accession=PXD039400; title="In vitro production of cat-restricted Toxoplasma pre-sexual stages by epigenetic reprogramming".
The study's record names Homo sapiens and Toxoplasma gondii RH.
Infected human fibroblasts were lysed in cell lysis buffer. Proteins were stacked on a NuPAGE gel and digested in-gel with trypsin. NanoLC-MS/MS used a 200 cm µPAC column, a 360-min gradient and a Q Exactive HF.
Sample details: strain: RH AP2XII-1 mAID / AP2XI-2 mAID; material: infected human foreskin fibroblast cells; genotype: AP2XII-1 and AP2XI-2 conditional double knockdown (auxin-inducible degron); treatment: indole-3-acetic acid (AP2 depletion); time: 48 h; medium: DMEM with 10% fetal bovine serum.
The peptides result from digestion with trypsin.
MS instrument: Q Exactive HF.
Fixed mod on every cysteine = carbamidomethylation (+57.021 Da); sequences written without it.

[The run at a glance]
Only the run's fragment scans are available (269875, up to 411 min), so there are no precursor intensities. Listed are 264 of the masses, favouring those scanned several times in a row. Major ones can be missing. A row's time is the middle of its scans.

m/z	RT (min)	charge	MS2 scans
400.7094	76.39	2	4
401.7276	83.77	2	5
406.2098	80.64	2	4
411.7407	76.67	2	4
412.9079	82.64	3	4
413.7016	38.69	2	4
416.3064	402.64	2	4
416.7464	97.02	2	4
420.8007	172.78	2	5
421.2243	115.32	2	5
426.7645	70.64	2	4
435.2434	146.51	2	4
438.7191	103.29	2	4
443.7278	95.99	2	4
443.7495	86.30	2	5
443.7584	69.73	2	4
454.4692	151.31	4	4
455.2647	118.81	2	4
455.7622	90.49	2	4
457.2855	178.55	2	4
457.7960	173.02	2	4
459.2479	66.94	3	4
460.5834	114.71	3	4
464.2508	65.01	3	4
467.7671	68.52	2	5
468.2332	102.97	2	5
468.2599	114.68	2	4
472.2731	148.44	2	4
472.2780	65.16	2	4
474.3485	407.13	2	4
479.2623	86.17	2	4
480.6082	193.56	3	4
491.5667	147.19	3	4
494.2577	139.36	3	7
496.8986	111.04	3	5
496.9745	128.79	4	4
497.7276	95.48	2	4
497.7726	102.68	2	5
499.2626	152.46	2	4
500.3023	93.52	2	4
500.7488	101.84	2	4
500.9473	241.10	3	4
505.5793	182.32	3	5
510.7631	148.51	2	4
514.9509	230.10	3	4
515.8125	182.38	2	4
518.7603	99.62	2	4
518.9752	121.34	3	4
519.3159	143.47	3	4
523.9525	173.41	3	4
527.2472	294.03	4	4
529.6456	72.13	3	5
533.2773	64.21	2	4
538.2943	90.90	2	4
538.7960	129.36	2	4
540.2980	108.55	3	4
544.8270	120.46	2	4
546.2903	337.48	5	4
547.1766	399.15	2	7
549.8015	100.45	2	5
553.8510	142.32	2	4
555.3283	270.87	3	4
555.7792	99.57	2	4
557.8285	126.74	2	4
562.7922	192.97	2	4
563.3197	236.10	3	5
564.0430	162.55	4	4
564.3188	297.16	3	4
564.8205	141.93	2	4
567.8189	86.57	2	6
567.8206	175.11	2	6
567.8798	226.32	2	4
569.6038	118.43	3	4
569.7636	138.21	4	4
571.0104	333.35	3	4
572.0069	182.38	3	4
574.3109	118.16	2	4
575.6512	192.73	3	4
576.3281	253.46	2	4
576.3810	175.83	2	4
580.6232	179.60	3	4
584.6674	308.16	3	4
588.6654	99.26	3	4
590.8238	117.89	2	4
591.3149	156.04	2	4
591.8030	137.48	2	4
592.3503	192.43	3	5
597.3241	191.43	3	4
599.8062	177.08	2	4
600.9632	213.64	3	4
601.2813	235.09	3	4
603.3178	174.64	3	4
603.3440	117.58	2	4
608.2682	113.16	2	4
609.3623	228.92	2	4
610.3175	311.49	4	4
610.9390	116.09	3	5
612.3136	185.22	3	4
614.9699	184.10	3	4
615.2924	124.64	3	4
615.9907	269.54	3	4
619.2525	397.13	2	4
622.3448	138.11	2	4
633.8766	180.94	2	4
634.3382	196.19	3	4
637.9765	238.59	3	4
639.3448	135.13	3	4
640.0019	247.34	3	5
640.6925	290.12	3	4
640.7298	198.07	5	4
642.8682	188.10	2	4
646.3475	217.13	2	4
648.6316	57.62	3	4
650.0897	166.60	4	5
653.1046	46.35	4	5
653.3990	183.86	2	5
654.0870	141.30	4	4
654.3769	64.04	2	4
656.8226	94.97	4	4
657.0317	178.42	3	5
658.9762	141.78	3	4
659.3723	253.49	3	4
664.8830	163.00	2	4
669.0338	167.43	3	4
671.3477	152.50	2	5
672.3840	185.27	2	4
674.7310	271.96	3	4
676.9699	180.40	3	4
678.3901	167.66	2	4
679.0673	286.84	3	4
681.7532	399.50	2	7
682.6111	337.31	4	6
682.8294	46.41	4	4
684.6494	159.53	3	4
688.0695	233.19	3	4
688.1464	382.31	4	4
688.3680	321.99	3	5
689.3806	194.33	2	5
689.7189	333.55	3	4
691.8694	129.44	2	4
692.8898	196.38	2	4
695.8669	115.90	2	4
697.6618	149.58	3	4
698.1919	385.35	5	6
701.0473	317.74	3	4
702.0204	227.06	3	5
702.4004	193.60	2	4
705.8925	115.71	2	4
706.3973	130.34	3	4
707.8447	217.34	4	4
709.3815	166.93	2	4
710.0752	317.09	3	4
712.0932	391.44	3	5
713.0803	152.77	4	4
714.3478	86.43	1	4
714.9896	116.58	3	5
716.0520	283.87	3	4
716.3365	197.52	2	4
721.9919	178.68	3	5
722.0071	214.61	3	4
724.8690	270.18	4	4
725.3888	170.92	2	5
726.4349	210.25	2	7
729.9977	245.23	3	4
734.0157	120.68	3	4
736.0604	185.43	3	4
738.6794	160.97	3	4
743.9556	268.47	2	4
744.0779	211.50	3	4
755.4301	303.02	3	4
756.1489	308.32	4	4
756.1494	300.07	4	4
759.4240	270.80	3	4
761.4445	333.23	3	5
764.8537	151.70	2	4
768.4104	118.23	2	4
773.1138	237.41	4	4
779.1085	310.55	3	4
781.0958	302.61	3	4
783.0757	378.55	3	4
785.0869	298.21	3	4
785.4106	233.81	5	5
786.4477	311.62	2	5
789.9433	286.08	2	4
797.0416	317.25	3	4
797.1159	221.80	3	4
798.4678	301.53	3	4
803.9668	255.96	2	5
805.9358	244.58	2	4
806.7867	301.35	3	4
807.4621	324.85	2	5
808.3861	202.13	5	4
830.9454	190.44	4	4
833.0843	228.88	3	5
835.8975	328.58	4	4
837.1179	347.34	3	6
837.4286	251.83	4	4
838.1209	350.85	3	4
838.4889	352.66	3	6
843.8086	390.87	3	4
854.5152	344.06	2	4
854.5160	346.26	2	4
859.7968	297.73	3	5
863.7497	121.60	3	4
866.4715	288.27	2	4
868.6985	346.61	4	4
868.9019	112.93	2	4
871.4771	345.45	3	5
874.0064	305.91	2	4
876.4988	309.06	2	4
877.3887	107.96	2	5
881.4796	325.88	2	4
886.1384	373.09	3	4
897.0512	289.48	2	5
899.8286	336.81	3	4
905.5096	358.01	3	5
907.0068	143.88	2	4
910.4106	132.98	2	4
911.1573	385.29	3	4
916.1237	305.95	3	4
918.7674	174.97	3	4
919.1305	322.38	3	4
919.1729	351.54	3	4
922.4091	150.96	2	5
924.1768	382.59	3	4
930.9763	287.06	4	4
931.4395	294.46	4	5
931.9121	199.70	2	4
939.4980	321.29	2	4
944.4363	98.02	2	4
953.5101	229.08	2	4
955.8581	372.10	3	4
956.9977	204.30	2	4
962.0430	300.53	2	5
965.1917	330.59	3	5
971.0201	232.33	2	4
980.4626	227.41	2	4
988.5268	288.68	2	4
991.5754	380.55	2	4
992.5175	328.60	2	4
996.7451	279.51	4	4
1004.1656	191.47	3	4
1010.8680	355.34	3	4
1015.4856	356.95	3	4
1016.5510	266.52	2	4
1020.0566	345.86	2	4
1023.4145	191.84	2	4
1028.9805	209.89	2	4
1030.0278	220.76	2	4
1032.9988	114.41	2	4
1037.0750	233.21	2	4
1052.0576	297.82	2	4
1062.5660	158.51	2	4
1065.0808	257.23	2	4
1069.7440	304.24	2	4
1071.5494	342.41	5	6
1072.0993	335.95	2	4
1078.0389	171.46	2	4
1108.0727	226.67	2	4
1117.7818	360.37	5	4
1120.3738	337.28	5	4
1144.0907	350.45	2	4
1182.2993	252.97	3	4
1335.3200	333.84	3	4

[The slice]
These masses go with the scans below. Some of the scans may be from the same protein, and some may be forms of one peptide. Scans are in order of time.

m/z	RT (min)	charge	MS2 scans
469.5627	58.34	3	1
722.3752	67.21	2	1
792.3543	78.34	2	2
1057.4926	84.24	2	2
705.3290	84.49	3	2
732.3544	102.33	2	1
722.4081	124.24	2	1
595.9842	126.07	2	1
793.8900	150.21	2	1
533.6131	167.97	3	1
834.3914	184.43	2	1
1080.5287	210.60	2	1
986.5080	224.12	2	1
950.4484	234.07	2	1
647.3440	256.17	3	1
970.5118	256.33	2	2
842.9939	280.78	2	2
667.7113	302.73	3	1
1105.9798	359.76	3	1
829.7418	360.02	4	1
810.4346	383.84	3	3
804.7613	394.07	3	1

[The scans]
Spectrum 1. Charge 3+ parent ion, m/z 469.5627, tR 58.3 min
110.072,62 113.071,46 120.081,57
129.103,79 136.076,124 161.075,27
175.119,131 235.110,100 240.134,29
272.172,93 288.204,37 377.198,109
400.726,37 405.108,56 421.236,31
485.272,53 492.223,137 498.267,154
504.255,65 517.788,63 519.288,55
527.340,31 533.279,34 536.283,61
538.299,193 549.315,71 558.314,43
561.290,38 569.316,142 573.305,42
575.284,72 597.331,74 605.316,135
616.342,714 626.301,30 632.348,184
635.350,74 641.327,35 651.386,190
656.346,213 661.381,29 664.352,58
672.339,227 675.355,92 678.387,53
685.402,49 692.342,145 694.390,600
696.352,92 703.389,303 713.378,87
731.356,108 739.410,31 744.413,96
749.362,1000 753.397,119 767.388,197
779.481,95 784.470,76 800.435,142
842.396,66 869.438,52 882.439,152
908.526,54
Best hit: DFYVEHPSVASR
Probability correct: 90%
Fragment ions: Imm-H at 110.072, Imm-F at 120.081, Imm-Y at 136.076, y1+ at 175.119, a2+ at 235.110, y7++ at 377.198, y5+ at 519.288, y6+ at 616.342, y7+ at 753.397, y8+ at 882.439

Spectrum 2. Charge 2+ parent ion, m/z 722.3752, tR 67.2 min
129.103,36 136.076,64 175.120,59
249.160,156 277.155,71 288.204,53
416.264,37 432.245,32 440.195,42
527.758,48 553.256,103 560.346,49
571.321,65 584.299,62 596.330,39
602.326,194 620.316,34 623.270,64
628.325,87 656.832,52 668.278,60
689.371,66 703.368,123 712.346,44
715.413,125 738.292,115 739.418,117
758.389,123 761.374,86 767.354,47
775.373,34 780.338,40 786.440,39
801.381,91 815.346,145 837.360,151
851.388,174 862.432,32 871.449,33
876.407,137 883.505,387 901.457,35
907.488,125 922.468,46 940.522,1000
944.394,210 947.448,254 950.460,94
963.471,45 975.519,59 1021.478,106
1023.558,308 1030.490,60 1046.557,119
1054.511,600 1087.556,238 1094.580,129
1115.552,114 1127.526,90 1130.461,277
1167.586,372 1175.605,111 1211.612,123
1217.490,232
Best hit: LYIDSYEKDVAK
Probability correct: 99%
Fragment ions: y1-H2O+ at 129.103, Imm-Y at 136.076, a2+ at 249.160, b2+ at 277.155, y4+ at 432.245, y9++ at 527.758, y5+ at 560.346, y10++ at 584.299, y11-H2O++ at 656.832, y9+ at 1054.511, b9+ at 1127.526, y10+ at 1167.586

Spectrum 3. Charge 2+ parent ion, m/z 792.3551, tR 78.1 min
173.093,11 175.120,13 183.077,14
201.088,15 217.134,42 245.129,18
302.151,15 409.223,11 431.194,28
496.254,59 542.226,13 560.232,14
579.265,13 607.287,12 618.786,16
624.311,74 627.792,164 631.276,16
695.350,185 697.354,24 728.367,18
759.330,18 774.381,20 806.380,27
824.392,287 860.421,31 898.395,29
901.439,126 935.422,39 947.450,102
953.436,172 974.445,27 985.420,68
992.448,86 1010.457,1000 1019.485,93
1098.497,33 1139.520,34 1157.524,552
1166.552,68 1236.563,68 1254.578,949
Best hit: EAEPFGEEAQSFSR
Probability correct: 99%
Fragment ions: a2+ at 173.093, y1+ at 175.120, b2-H2O+ at 183.077, b2+ at 201.088, y2-NH3+ at 245.129, PFG internal at 302.151, y3+ at 409.223, EPFG internal at 431.194, y4+ at 496.254, y10++ at 579.265, y5-NH3+ at 607.287, y11-H2O++ at 618.786, y5+ at 624.311, y11++ at 627.792, b6+ at 631.276, y6+ at 695.350, y7-H2O+ at 806.380, y7+ at 824.392, y8-H2O+ at 935.422, y8+ at 953.436, y9-H2O+ at 992.448, y9+ at 1010.457, y10-H2O+ at 1139.520, y10+ at 1157.524, y11-H2O+ at 1236.563, y11+ at 1254.578

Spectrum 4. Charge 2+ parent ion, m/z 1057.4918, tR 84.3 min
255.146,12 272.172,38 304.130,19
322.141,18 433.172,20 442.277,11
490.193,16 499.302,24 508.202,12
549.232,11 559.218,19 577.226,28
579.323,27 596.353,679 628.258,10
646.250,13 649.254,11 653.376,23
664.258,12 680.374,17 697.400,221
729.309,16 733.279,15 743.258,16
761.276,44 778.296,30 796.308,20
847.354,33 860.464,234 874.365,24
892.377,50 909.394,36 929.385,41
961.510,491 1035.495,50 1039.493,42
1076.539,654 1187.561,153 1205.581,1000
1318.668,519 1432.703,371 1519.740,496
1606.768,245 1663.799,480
Best hit: YGTEGSSNLEDTYTPGGLPR
Probability correct: 99%
Fragment ions: y2-NH3+ at 255.146, y2+ at 272.172, b3-H2O+ at 304.130, b3+ at 322.141, b4-H2O+ at 433.172, y4+ at 442.277, b5-H2O+ at 490.193, y5+ at 499.302, b5+ at 508.202, b6-H2O+ at 577.226, y6-NH3+ at 579.323, y6+ at 596.353, b7-H2O+ at 664.258, y7-NH3+ at 680.374, y7+ at 697.400, b8-H2O+ at 778.296, b8+ at 796.308, y8+ at 860.464, b9-NH3+ at 892.377, b9+ at 909.394, y9+ at 961.510, y10+ at 1076.539, y11-H2O+ at 1187.561, y11+ at 1205.581, y12+ at 1318.668, y13+ at 1432.703, y14+ at 1519.740, y15+ at 1606.768, y16+ at 1663.799

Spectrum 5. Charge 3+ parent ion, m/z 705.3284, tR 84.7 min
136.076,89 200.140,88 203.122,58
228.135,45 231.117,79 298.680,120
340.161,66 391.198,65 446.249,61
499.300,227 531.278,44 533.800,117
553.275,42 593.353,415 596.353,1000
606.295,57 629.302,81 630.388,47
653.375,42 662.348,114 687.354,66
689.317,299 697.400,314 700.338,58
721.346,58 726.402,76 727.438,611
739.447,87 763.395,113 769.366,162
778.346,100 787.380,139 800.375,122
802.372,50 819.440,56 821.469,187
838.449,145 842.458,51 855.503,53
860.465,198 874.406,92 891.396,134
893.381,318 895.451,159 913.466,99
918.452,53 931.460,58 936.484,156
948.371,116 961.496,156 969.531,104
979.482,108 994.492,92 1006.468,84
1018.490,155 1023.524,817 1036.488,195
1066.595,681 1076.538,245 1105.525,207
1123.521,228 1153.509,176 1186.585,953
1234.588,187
Same neutral mass as scan 4, in a different charge state and at about the same time. Recurring here: scan 4's y5+, y6+, y7+, y8+ and y10+.
Best hit: YGTEGSSNLEDTYTPGGLPR
Probability correct: 90%
Fragment ions: Imm-Y at 136.076, GGL internal at 228.135, y6++ at 298.680, y5+ at 499.300, y6+ at 596.353, y7+ at 697.400, y8-H2O+ at 842.458, y8+ at 860.465, y10+ at 1076.538

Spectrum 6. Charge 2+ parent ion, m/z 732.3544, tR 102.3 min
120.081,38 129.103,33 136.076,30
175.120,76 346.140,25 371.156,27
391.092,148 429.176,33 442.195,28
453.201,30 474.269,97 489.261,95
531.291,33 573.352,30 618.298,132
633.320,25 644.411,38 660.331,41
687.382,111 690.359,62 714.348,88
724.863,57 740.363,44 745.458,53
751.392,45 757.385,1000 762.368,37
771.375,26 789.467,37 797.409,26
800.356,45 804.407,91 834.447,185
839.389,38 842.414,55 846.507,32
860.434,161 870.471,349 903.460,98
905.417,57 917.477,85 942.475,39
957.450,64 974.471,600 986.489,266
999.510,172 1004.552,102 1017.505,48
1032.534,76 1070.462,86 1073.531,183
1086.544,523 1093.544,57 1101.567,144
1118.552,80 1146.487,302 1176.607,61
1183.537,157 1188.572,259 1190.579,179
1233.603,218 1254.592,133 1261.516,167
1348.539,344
Best hit: ETFSELPENLER
Probability correct: 99%
Fragment ions: Imm-F at 120.081, y1+ at 175.120, y4+ at 531.291, y5+ at 660.331, y6-NH3+ at 740.363, y6+ at 757.385, y7+ at 870.471, y8+ at 999.510, y9+ at 1086.544, y10+ at 1233.603

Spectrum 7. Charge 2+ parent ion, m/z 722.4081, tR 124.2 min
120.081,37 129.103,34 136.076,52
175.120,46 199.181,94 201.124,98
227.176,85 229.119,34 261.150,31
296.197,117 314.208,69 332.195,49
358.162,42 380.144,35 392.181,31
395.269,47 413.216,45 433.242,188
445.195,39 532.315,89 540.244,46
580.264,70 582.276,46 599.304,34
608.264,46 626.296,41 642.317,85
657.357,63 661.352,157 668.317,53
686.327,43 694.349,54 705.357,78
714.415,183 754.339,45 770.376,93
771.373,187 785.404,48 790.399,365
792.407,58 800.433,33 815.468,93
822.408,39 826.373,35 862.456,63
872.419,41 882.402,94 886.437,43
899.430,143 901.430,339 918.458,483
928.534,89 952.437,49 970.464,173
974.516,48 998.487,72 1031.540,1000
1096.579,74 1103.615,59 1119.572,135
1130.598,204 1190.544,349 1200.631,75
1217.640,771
Best hit: LLSVLQEEVTGQK
Probability correct: 99%
Fragment ions: y1-H2O+ at 129.103, a2+ at 199.181, LS internal at 201.124, b2+ at 227.176, EV internal at 229.119, b3-H2O+ at 296.197, b3+ at 314.208, y3+ at 332.195, EEV internal at 358.162, b4-H2O+ at 395.269, y4+ at 433.242, y5+ at 532.315, y12-NH3++ at 657.357, y6+ at 661.352, y7+ at 790.399, y8-NH3+ at 901.430, y8+ at 918.458, y9+ at 1031.540, y10+ at 1130.598, y11-NH3+ at 1200.631, y11+ at 1217.640
Probably mixed in: NAQAIEDMVGYAQETQHEK, 3+, precursor 721.34. Ions: y3+ at 413.216, y7+ at 899.430, y8+ at 970.464, y10+ at 1190.544

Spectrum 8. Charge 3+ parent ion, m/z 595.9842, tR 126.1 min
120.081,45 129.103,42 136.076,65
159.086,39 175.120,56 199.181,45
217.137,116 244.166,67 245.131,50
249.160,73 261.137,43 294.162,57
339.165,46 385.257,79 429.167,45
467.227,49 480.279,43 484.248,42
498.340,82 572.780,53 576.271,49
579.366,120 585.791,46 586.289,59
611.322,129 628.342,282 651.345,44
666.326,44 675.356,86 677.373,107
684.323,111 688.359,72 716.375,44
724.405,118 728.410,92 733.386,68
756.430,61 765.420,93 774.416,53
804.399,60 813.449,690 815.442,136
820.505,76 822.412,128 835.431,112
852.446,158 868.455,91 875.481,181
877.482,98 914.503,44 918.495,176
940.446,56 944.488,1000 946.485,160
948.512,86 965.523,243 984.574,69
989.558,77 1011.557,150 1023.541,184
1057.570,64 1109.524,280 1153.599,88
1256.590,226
Best hit: not identified
A peptide near this m/z would explain some peaks: MLMGEEIPLR, 2+, precursor 594.81. Ions: y1+ at 175.120, b2+ at 245.131, y3+ at 385.257, y4+ at 498.340, y6+ at 756.430, y7+ at 813.449, y8+ at 944.488, y9+ at 1057.570

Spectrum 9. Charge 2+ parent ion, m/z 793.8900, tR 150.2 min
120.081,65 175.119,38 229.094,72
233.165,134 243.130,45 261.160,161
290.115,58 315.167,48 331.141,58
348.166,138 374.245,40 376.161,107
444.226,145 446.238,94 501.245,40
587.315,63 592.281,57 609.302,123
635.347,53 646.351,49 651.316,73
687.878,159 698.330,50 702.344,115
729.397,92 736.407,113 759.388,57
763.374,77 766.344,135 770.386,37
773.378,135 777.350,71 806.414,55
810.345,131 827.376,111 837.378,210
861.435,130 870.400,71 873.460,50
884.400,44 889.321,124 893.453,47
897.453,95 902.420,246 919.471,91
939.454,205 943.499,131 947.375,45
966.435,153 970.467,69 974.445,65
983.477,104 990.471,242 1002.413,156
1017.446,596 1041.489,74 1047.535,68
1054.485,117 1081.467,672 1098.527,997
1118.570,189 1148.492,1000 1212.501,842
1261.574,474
Best hit: GGNFIGTLW(diox)YNQGK
Probability correct: 90%
Fragment ions: Imm-F at 120.081, b3+ at 229.094, y3-NH3+ at 315.167, a4+ at 348.166, b4+ at 376.161, y4+ at 446.238, y5-NH3+ at 592.281, y5+ at 609.302, y6-NH3+ at 810.345, y6+ at 827.376, y9+ at 1098.527

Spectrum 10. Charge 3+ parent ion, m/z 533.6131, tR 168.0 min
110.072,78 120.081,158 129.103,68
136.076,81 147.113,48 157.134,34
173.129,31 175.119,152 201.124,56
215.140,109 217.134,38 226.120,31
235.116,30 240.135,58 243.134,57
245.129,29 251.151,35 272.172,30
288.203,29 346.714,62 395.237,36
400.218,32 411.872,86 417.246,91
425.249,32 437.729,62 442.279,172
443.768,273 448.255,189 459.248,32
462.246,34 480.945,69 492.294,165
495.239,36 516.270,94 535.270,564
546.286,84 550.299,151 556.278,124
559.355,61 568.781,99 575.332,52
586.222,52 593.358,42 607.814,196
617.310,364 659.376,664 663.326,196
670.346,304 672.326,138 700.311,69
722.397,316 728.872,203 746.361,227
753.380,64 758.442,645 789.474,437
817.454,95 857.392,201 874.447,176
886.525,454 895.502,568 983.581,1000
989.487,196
Best hit: AALEDGFHVLELER
Probability correct: 99%
Fragment ions: Imm-H at 110.072, Imm-F at 120.081, y1+ at 175.119, y3-NH3+ at 400.218, y3+ at 417.246, y7++ at 448.255, y4+ at 546.286, y9++ at 550.299, y10++ at 607.814, y5+ at 659.376, y11-H2O++ at 663.326, y11++ at 672.326, y12++ at 728.872, y6+ at 758.442, y7+ at 895.502
Probably mixed in: LEGSLLPPPHIPGIR, 3+, precursor 532.65. Ions: b2+ at 243.134, y2+ at 288.203, y4+ at 442.279, y7+ at 789.474, y8+ at 886.525, y9+ at 983.581

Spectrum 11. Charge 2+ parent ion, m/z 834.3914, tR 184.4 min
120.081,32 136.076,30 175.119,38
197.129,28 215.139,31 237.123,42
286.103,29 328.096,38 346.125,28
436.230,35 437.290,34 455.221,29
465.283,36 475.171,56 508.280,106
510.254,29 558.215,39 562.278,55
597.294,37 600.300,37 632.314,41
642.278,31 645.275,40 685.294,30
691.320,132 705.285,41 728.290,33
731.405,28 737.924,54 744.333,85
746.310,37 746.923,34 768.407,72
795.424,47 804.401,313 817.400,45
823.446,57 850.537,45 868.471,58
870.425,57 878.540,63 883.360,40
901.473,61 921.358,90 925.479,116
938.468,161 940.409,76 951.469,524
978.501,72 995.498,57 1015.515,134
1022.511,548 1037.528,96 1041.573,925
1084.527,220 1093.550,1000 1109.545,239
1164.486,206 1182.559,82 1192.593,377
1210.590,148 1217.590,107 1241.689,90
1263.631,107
Best hit: TDEEVAAFLEANAMR at M+1
Probability correct: 99%
Fragment ions: Imm-F at 120.081, y1+ at 175.119, b3+ at 346.125, b4+ at 475.171, y5+ at 562.278, b6+ at 645.275, y6+ at 691.320, y7+ at 804.401, y8+ at 951.469, y9+ at 1022.511, y10+ at 1093.550

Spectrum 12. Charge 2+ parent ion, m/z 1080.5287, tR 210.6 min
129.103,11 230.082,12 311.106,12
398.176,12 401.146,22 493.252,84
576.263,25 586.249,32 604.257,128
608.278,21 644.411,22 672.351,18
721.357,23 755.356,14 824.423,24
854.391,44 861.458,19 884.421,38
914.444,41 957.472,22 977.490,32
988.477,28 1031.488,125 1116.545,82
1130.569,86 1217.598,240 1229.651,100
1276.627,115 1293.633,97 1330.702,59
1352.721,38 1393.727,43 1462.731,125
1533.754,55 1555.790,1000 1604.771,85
Best hit: DSSGKEPQISVFYIDFGNR at M+1
Probability correct: 99%
Fragment ions: y4+ at 493.252, a6+ at 576.263, b6-H2O+ at 586.249, b6+ at 604.257, y5+ at 608.278, y6+ at 721.357, y7+ at 884.421, y8+ at 1031.488, y9+ at 1130.569, y10+ at 1217.598, y11+ at 1330.702, b14-H2O+ at 1533.754, y13+ at 1555.790

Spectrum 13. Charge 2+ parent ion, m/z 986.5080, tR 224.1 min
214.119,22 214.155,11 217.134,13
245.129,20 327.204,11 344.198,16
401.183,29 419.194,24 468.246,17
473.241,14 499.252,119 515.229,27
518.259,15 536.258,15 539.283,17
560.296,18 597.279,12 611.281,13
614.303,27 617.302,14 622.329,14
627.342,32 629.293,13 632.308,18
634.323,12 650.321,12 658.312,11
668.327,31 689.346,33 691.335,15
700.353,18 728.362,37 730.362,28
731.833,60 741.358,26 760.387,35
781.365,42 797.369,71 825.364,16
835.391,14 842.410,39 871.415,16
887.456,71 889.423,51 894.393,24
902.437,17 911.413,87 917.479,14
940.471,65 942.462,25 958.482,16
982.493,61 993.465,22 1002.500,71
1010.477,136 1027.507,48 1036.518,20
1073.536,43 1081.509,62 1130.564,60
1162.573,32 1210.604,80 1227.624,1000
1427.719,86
Best hit: VNIW(diox)SLPGALEAEENVAK
Probability correct: 90%
Fragment ions: b2+ at 214.119, b3+ at 327.204, IW(diox)S-H2O internal at 401.183, IW(diox)S internal at 419.194, PGALE internal at 468.246, PGALEA internal at 539.283, y5+ at 560.296, y12++ at 614.303, b5+ at 632.308, y6+ at 689.346, b6-NH3+ at 728.362, y7+ at 760.387, y8-H2O+ at 871.415, y8+ at 889.423, y9+ at 1002.500, y10+ at 1073.536, y11+ at 1130.564, y12-NH3+ at 1210.604, y12+ at 1227.624, y14+ at 1427.719

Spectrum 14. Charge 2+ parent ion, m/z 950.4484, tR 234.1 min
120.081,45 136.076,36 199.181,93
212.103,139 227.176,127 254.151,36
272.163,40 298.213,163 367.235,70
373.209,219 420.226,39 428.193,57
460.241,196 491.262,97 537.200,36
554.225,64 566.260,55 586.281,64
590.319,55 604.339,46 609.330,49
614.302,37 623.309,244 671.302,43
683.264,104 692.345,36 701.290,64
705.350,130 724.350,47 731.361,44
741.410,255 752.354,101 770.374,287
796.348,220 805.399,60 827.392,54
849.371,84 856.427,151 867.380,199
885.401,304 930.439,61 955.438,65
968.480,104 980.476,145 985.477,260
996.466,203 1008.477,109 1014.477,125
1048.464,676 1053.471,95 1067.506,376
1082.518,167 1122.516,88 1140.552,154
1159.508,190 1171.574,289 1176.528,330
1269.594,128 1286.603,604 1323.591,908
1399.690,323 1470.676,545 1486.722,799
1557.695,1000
Best hit: GTAISFFQYDFYSPEK
Probability correct: 99%
Fragment ions: Imm-F at 120.081, Imm-Y at 136.076, b3-H2O+ at 212.103, AIS-H2O internal at 254.151, AIS internal at 272.163, y3+ at 373.209, y4+ at 460.241, FQYD internal at 554.225, y5+ at 623.309, y6+ at 770.374, y7+ at 885.401, y8+ at 1048.464, y9-NH3+ at 1159.508, y9+ at 1176.528, y10+ at 1323.591, y11+ at 1470.676, y12+ at 1557.695
Probably mixed in: LIALSIDSVEDHLAWSK, 2+, precursor 949.01. Ions: b2+ at 227.176, b3+ at 298.213, y3+ at 420.226, y4+ at 491.262, y6+ at 741.410, y8+ at 985.477, y10+ at 1171.574, y11+ at 1286.603, y12+ at 1399.690, y13+ at 1486.722

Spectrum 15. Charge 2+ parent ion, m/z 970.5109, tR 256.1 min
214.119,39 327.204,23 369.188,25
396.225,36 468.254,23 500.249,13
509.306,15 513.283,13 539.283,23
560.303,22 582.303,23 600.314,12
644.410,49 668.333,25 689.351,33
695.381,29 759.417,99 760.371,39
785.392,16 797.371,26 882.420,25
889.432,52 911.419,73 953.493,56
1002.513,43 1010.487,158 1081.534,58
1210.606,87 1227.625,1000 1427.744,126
Relative to scan 13, this peptide measures about 31.99 Da lighter. Recurring here: scan 13's b2+, b3+, y5+, y6+, y8+, y9+, y12+ and y14+. Shifted by that mass: scan 13's b5+ to 600.314.
Best hit: VNIWSLPGALEAEENVAK
Probability correct: 99%
Fragment ions: b2+ at 214.119, b3+ at 327.204, b4+ at 513.283, PGALEA internal at 539.283, y5+ at 560.303, b5-H2O+ at 582.303, b5+ at 600.314, y6+ at 689.351, b6-H2O+ at 695.381, y8+ at 889.432, y9+ at 1002.513, y12-NH3+ at 1210.606, y12+ at 1227.625, y14+ at 1427.744

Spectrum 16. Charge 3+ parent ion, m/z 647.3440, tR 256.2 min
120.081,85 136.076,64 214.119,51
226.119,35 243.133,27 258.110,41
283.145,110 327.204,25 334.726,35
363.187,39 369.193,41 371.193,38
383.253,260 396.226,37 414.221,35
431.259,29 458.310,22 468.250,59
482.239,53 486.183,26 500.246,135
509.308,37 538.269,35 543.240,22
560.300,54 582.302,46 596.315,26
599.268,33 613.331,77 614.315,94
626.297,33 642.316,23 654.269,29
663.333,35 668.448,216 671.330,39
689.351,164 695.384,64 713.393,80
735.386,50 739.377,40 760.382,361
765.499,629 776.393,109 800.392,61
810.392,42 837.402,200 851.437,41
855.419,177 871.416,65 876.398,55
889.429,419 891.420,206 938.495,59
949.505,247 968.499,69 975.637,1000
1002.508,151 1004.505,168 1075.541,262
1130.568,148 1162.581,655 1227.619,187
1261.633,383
Same neutral mass as scan 15, at another charge and at about the same time. The peaks in common include that scan's b2+, b3+, y5+, y6+, y8+, y9+ and y12+.
Best hit: VNIWSLPGALEAEENVAK
Probability correct: 99%
Fragment ions: b2+ at 214.119, PGA internal at 226.119, b3+ at 327.204, GALE internal at 371.193, y4+ at 431.259, y5+ at 560.300, b5-H2O+ at 582.302, y12++ at 614.315, y6-H2O+ at 671.330, y6+ at 689.351, b6-H2O+ at 695.384, b6+ at 713.393, y7+ at 760.382, y8-H2O+ at 871.416, y8+ at 889.429, b9+ at 938.495, y9+ at 1002.508, y11+ at 1130.568, y12+ at 1227.619

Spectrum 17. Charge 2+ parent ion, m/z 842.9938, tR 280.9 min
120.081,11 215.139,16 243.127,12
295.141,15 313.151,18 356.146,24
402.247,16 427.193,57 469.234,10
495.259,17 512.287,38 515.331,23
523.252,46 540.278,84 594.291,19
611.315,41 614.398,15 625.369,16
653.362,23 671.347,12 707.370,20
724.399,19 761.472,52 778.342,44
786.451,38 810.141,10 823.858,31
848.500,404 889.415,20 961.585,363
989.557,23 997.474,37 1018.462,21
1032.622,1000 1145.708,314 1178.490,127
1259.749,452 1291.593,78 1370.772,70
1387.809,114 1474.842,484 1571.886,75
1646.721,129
Best hit: IPSQNIAISFVLGGIR
Probability correct: 99%
Fragment ions: Imm-F at 120.081, PSQ-H2O internal at 295.141, PSQ internal at 313.151, y4+ at 402.247, PSQN internal at 427.193, a5+ at 512.287, y5+ at 515.331, b5-NH3+ at 523.252, b5+ at 540.278, PSQNIA internal at 611.315, y6+ at 614.398, a6+ at 625.369, b6+ at 653.362, b7-NH3+ at 707.370, b7+ at 724.399, y7+ at 761.472, y15++ at 786.451, y8+ at 848.500, y9+ at 961.585, y10+ at 1032.622, y11+ at 1145.708, y12+ at 1259.749, y13-NH3+ at 1370.772, y13+ at 1387.809, y14+ at 1474.842, y15+ at 1571.886

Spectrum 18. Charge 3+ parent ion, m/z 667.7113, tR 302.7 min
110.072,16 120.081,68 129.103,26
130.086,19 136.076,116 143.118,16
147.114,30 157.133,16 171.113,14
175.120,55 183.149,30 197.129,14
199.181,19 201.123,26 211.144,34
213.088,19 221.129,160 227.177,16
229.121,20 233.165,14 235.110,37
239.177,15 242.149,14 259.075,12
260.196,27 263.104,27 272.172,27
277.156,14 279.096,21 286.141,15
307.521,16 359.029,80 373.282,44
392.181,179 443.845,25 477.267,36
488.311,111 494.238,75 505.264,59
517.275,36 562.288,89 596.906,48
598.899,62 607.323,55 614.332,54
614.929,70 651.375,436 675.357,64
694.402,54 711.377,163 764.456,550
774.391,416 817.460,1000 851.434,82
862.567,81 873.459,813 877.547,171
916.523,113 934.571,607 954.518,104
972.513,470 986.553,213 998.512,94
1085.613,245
Best hit: HPVVEPDVVLVPLLGFDR
Probability correct: 99%
Fragment ions: Imm-H at 110.072, Imm-F at 120.081, LG-CO internal at 143.118, LG internal at 171.113, y1+ at 175.120, PL-CO internal at 183.149, PV internal at 197.129, LL-CO internal at 199.181, VE-CO internal at 201.123, PL internal at 211.144, PD internal at 213.088, LL internal at 227.177, VE internal at 229.121, FD-CO internal at 235.110, FD internal at 263.104, y4+ at 494.238, b5+ at 562.288, y5+ at 607.323, b7+ at 774.391, y7+ at 817.460, b8+ at 873.459, y8+ at 916.523, b9-H2O+ at 954.518, b9+ at 972.513, b10+ at 1085.613
Probably mixed in: TFTTEM(ox)SSYGLLYDLLK, 3+, precursor 666.67. Ions: y1+ at 147.114, y2+ at 260.196, y3+ at 373.282, y4+ at 488.311, y5+ at 651.375, y6+ at 764.456, y7+ at 877.547, y8+ at 934.571

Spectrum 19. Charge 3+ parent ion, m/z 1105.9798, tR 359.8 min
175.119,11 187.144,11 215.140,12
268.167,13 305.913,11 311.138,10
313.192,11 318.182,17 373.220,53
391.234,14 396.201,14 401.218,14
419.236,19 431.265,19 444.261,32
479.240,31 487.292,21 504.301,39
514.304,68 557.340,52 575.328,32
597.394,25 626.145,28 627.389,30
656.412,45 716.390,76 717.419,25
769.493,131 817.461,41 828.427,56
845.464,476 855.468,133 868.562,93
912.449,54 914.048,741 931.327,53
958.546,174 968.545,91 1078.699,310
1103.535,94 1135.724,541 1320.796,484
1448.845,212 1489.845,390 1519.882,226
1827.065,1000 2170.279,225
Best hit: TLGFLLPGLVHAAAQPPLAQGQGPIVLVLAPTR
Probability correct: 90%
Fragment ions: y1+ at 175.119, a2+ at 187.144, b2+ at 215.140, LPG internal at 268.167, LGF internal at 318.182, y3+ at 373.220, a4+ at 391.234, b4-H2O+ at 401.218, b4+ at 419.236, LGFL internal at 431.265, y4+ at 444.261, b5-H2O+ at 514.304, y5+ at 557.340, PGLVHA internal at 575.328, b6-H2O+ at 627.389, y6+ at 656.412, y7+ at 769.493, y8+ at 868.562, y18++ at 914.048, y10+ at 1078.699, y11+ at 1135.724, y13+ at 1320.796, y14+ at 1448.845, b15+ at 1489.845, y15+ at 1519.882, y18+ at 1827.065

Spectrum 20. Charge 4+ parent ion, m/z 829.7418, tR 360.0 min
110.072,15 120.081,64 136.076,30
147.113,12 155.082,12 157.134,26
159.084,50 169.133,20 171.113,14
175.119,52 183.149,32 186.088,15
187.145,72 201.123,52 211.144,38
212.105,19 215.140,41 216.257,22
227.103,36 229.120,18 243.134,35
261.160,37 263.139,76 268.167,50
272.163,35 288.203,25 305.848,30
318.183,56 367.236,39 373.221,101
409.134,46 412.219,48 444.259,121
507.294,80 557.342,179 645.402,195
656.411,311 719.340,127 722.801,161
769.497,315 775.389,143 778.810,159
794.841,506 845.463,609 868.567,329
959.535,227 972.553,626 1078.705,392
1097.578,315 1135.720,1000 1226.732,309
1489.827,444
Same neutral mass as scan 19, at another charge and at about the same time. Recurring here: scan 19's y3+, y4+, y5+, y6+, y7+, y8+, y10+ and y11+.
Best hit: TLGFLLPGLVHAAAQPPLAQGQGPIVLVLAPTR
Probability correct: 90%
Fragment ions: Imm-H at 110.072, Imm-F at 120.081, PG internal at 155.082, LG internal at 171.113, y1+ at 175.119, LP-CO internal at 183.149, QG internal at 186.088, a2+ at 187.145, LP internal at 211.144, b2+ at 215.140, FL internal at 261.160, LPG internal at 268.167, b3+ at 272.163, LGF internal at 318.183, PGLV internal at 367.236, y3+ at 373.221, y4+ at 444.259, PPLAQ internal at 507.294, y5+ at 557.342, b6+ at 645.402, y6+ at 656.411, y7+ at 769.497, y8+ at 868.567, y10+ at 1078.705, y11+ at 1135.720

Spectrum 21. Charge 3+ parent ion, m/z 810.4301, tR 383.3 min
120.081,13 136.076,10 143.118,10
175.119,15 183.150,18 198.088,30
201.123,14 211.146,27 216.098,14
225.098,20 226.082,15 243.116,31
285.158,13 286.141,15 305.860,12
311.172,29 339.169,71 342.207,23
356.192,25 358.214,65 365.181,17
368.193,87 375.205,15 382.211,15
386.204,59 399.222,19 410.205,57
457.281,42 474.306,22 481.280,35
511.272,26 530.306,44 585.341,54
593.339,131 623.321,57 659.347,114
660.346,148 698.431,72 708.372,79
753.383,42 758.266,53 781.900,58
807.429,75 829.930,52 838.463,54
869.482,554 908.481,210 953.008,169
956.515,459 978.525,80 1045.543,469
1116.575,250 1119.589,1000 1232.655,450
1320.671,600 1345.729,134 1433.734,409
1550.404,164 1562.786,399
Best hit: QNLAVDLLELGFAHTVDFSLAR
Probability correct: 90%
Fragment ions: Imm-F at 120.081, y1+ at 175.119, TV internal at 201.123, b2-H2O+ at 225.098, b2-NH3+ at 226.082, AVD internal at 286.141, b3-NH3+ at 339.169, y3-NH3+ at 342.207, b3+ at 356.192, LAVD internal at 399.222, b4-NH3+ at 410.205, y5+ at 593.339, b6-H2O+ at 623.321, y6+ at 708.372, y14++ at 781.900, y7+ at 807.429, y15-NH3++ at 829.930, y8+ at 908.481, b9-H2O+ at 978.525, y9+ at 1045.543, y10+ at 1116.575, b21-NH3++ at 1119.589, y12+ at 1320.671, y13+ at 1433.734, y14+ at 1562.786

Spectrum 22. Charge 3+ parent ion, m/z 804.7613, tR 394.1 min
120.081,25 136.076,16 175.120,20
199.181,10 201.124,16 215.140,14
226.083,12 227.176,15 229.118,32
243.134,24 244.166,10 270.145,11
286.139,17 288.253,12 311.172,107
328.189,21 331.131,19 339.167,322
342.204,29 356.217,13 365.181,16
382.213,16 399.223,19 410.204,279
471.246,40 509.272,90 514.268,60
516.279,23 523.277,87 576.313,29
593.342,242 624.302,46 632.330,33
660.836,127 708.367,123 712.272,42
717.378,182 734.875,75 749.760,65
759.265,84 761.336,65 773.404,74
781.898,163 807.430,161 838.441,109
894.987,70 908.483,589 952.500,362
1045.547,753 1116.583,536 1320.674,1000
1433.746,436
Against scan 21, this peptide measures about 17.01 Da lighter. Recurring here: scan 21's y6+, y7+, y8+, y9+, y10+, y12+, y13+ and y14++.
Best hit: (pyro)-QNLAVDLLELGFAHTVDFSLAR
Probability correct: 99%
Fragment ions: Imm-F at 120.081, y1+ at 175.120, LL-CO internal at 199.181, TV internal at 201.124, LE-CO internal at 215.140, b2+ at 226.083, LL internal at 227.176, DL internal at 229.118, LE internal at 243.134, AVD internal at 286.139, a3+ at 311.172, VDL internal at 328.189, b3+ at 339.167, DLL internal at 342.204, LLE internal at 356.217, LAVD internal at 399.223, b4+ at 410.204, DLLE internal at 471.246, b5+ at 509.272, y9-H2O++ at 514.268, y9++ at 523.277, y5-NH3+ at 576.313, y5+ at 593.342, b6+ at 624.302, y11++ at 632.330, y12++ at 660.836, y6+ at 708.367, y13++ at 717.378, y14++ at 781.898, y7+ at 807.430, y15++ at 838.441, y16++ at 894.987, y8+ at 908.483, y17++ at 952.500, y9+ at 1045.547, y10+ at 1116.583, y12+ at 1320.674, y13+ at 1433.746

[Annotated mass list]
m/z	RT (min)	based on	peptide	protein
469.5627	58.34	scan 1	DFYVEHPSVASR	RNA helicase (A0A125YV38)
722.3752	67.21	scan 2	LYIDSYEKDVAK	PGM1
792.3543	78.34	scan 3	EAEPFGEEAQSFSR	Nuclease and tudor domain-containing protein (B9PNS2)
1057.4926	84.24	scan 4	YGTEGSSNLEDTYTPGGLPR	Nuclease and tudor domain-containing protein (B9PNS2)
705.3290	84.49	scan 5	YGTEGSSNLEDTYTPGGLPR	Nuclease and tudor domain-containing protein (B9PNS2)
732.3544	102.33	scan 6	ETFSELPENLER	BSD domain-containing protein (A0A125YHZ6)
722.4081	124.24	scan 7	LLSVLQEEVTGQK	RNA helicase (A0A125YV38)
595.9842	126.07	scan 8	unknown	-
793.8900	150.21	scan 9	GGNFIGTLW(diox)YNQGK	Nuclease and tudor domain-containing protein (B9PNS2)
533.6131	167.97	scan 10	AALEDGFHVLELER	BSD domain-containing protein (A0A125YHZ6)
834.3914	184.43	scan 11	TDEEVAAFLEANAMR at M+1	RNA helicase (A0A125YV38)
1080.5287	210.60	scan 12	DSSGKEPQISVFYIDFGNR at M+1	Nuclease and tudor domain-containing protein (B9PNS2)
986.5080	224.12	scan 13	VNIW(diox)SLPGALEAEENVAK	Nuclease and tudor domain-containing protein (B9PNS2)
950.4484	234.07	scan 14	GTAISFFQYDFYSPEK	RNA helicase (A0A125YV38)
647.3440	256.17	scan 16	VNIWSLPGALEAEENVAK	Nuclease and tudor domain-containing protein (B9PNS2)
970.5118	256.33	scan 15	VNIWSLPGALEAEENVAK	Nuclease and tudor domain-containing protein (B9PNS2)
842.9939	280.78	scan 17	IPSQNIAISFVLGGIR	Nuclease and tudor domain-containing protein (B9PNS2)
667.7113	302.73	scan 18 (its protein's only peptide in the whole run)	HPVVEPDVVLVPLLGFDR	5-formyltetrahydrofolate cyclo-ligase (A0A0F7UT87) (rests on one peptide)
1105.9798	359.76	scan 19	TLGFLLPGLVHAAAQPPLAQGQGPIVLVLAPTR	RNA helicase (A0A125YV38)
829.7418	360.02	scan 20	TLGFLLPGLVHAAAQPPLAQGQGPIVLVLAPTR	RNA helicase (A0A125YV38)
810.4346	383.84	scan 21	QNLAVDLLELGFAHTVDFSLAR	Nuclease and tudor domain-containing protein (B9PNS2)
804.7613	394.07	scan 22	(pyro)-QNLAVDLLELGFAHTVDFSLAR	Nuclease and tudor domain-containing protein (B9PNS2)

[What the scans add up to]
- Scans 1, 7, 11, 14, 19 and 20: 5 peptides of RNA helicase (TGVEG_313240, A0A125YV38, Toxoplasma gondii). These scans cover residues 338-364, 427-459, 625-637 and 733-748 of its 784 residues.
- Scans 3, 4, 5, 9, 12, 13, 15, 16, 17, 21 and 22: 7 peptides of Nuclease and tudor domain-containing protein (BN1205_035920, B9PNS2, Toxoplasma gondii). These scans cover residues 550-565, 587-600, 618-653, 672-689, 731-750 and 774-792 of its 941 residues.
- Scans 6 and 10: 2 peptides of BSD domain-containing protein (BN1205_099480, A0A125YHZ6, Toxoplasma gondii). These scans cover residues 647-658 and 887-900 of its 939 residues.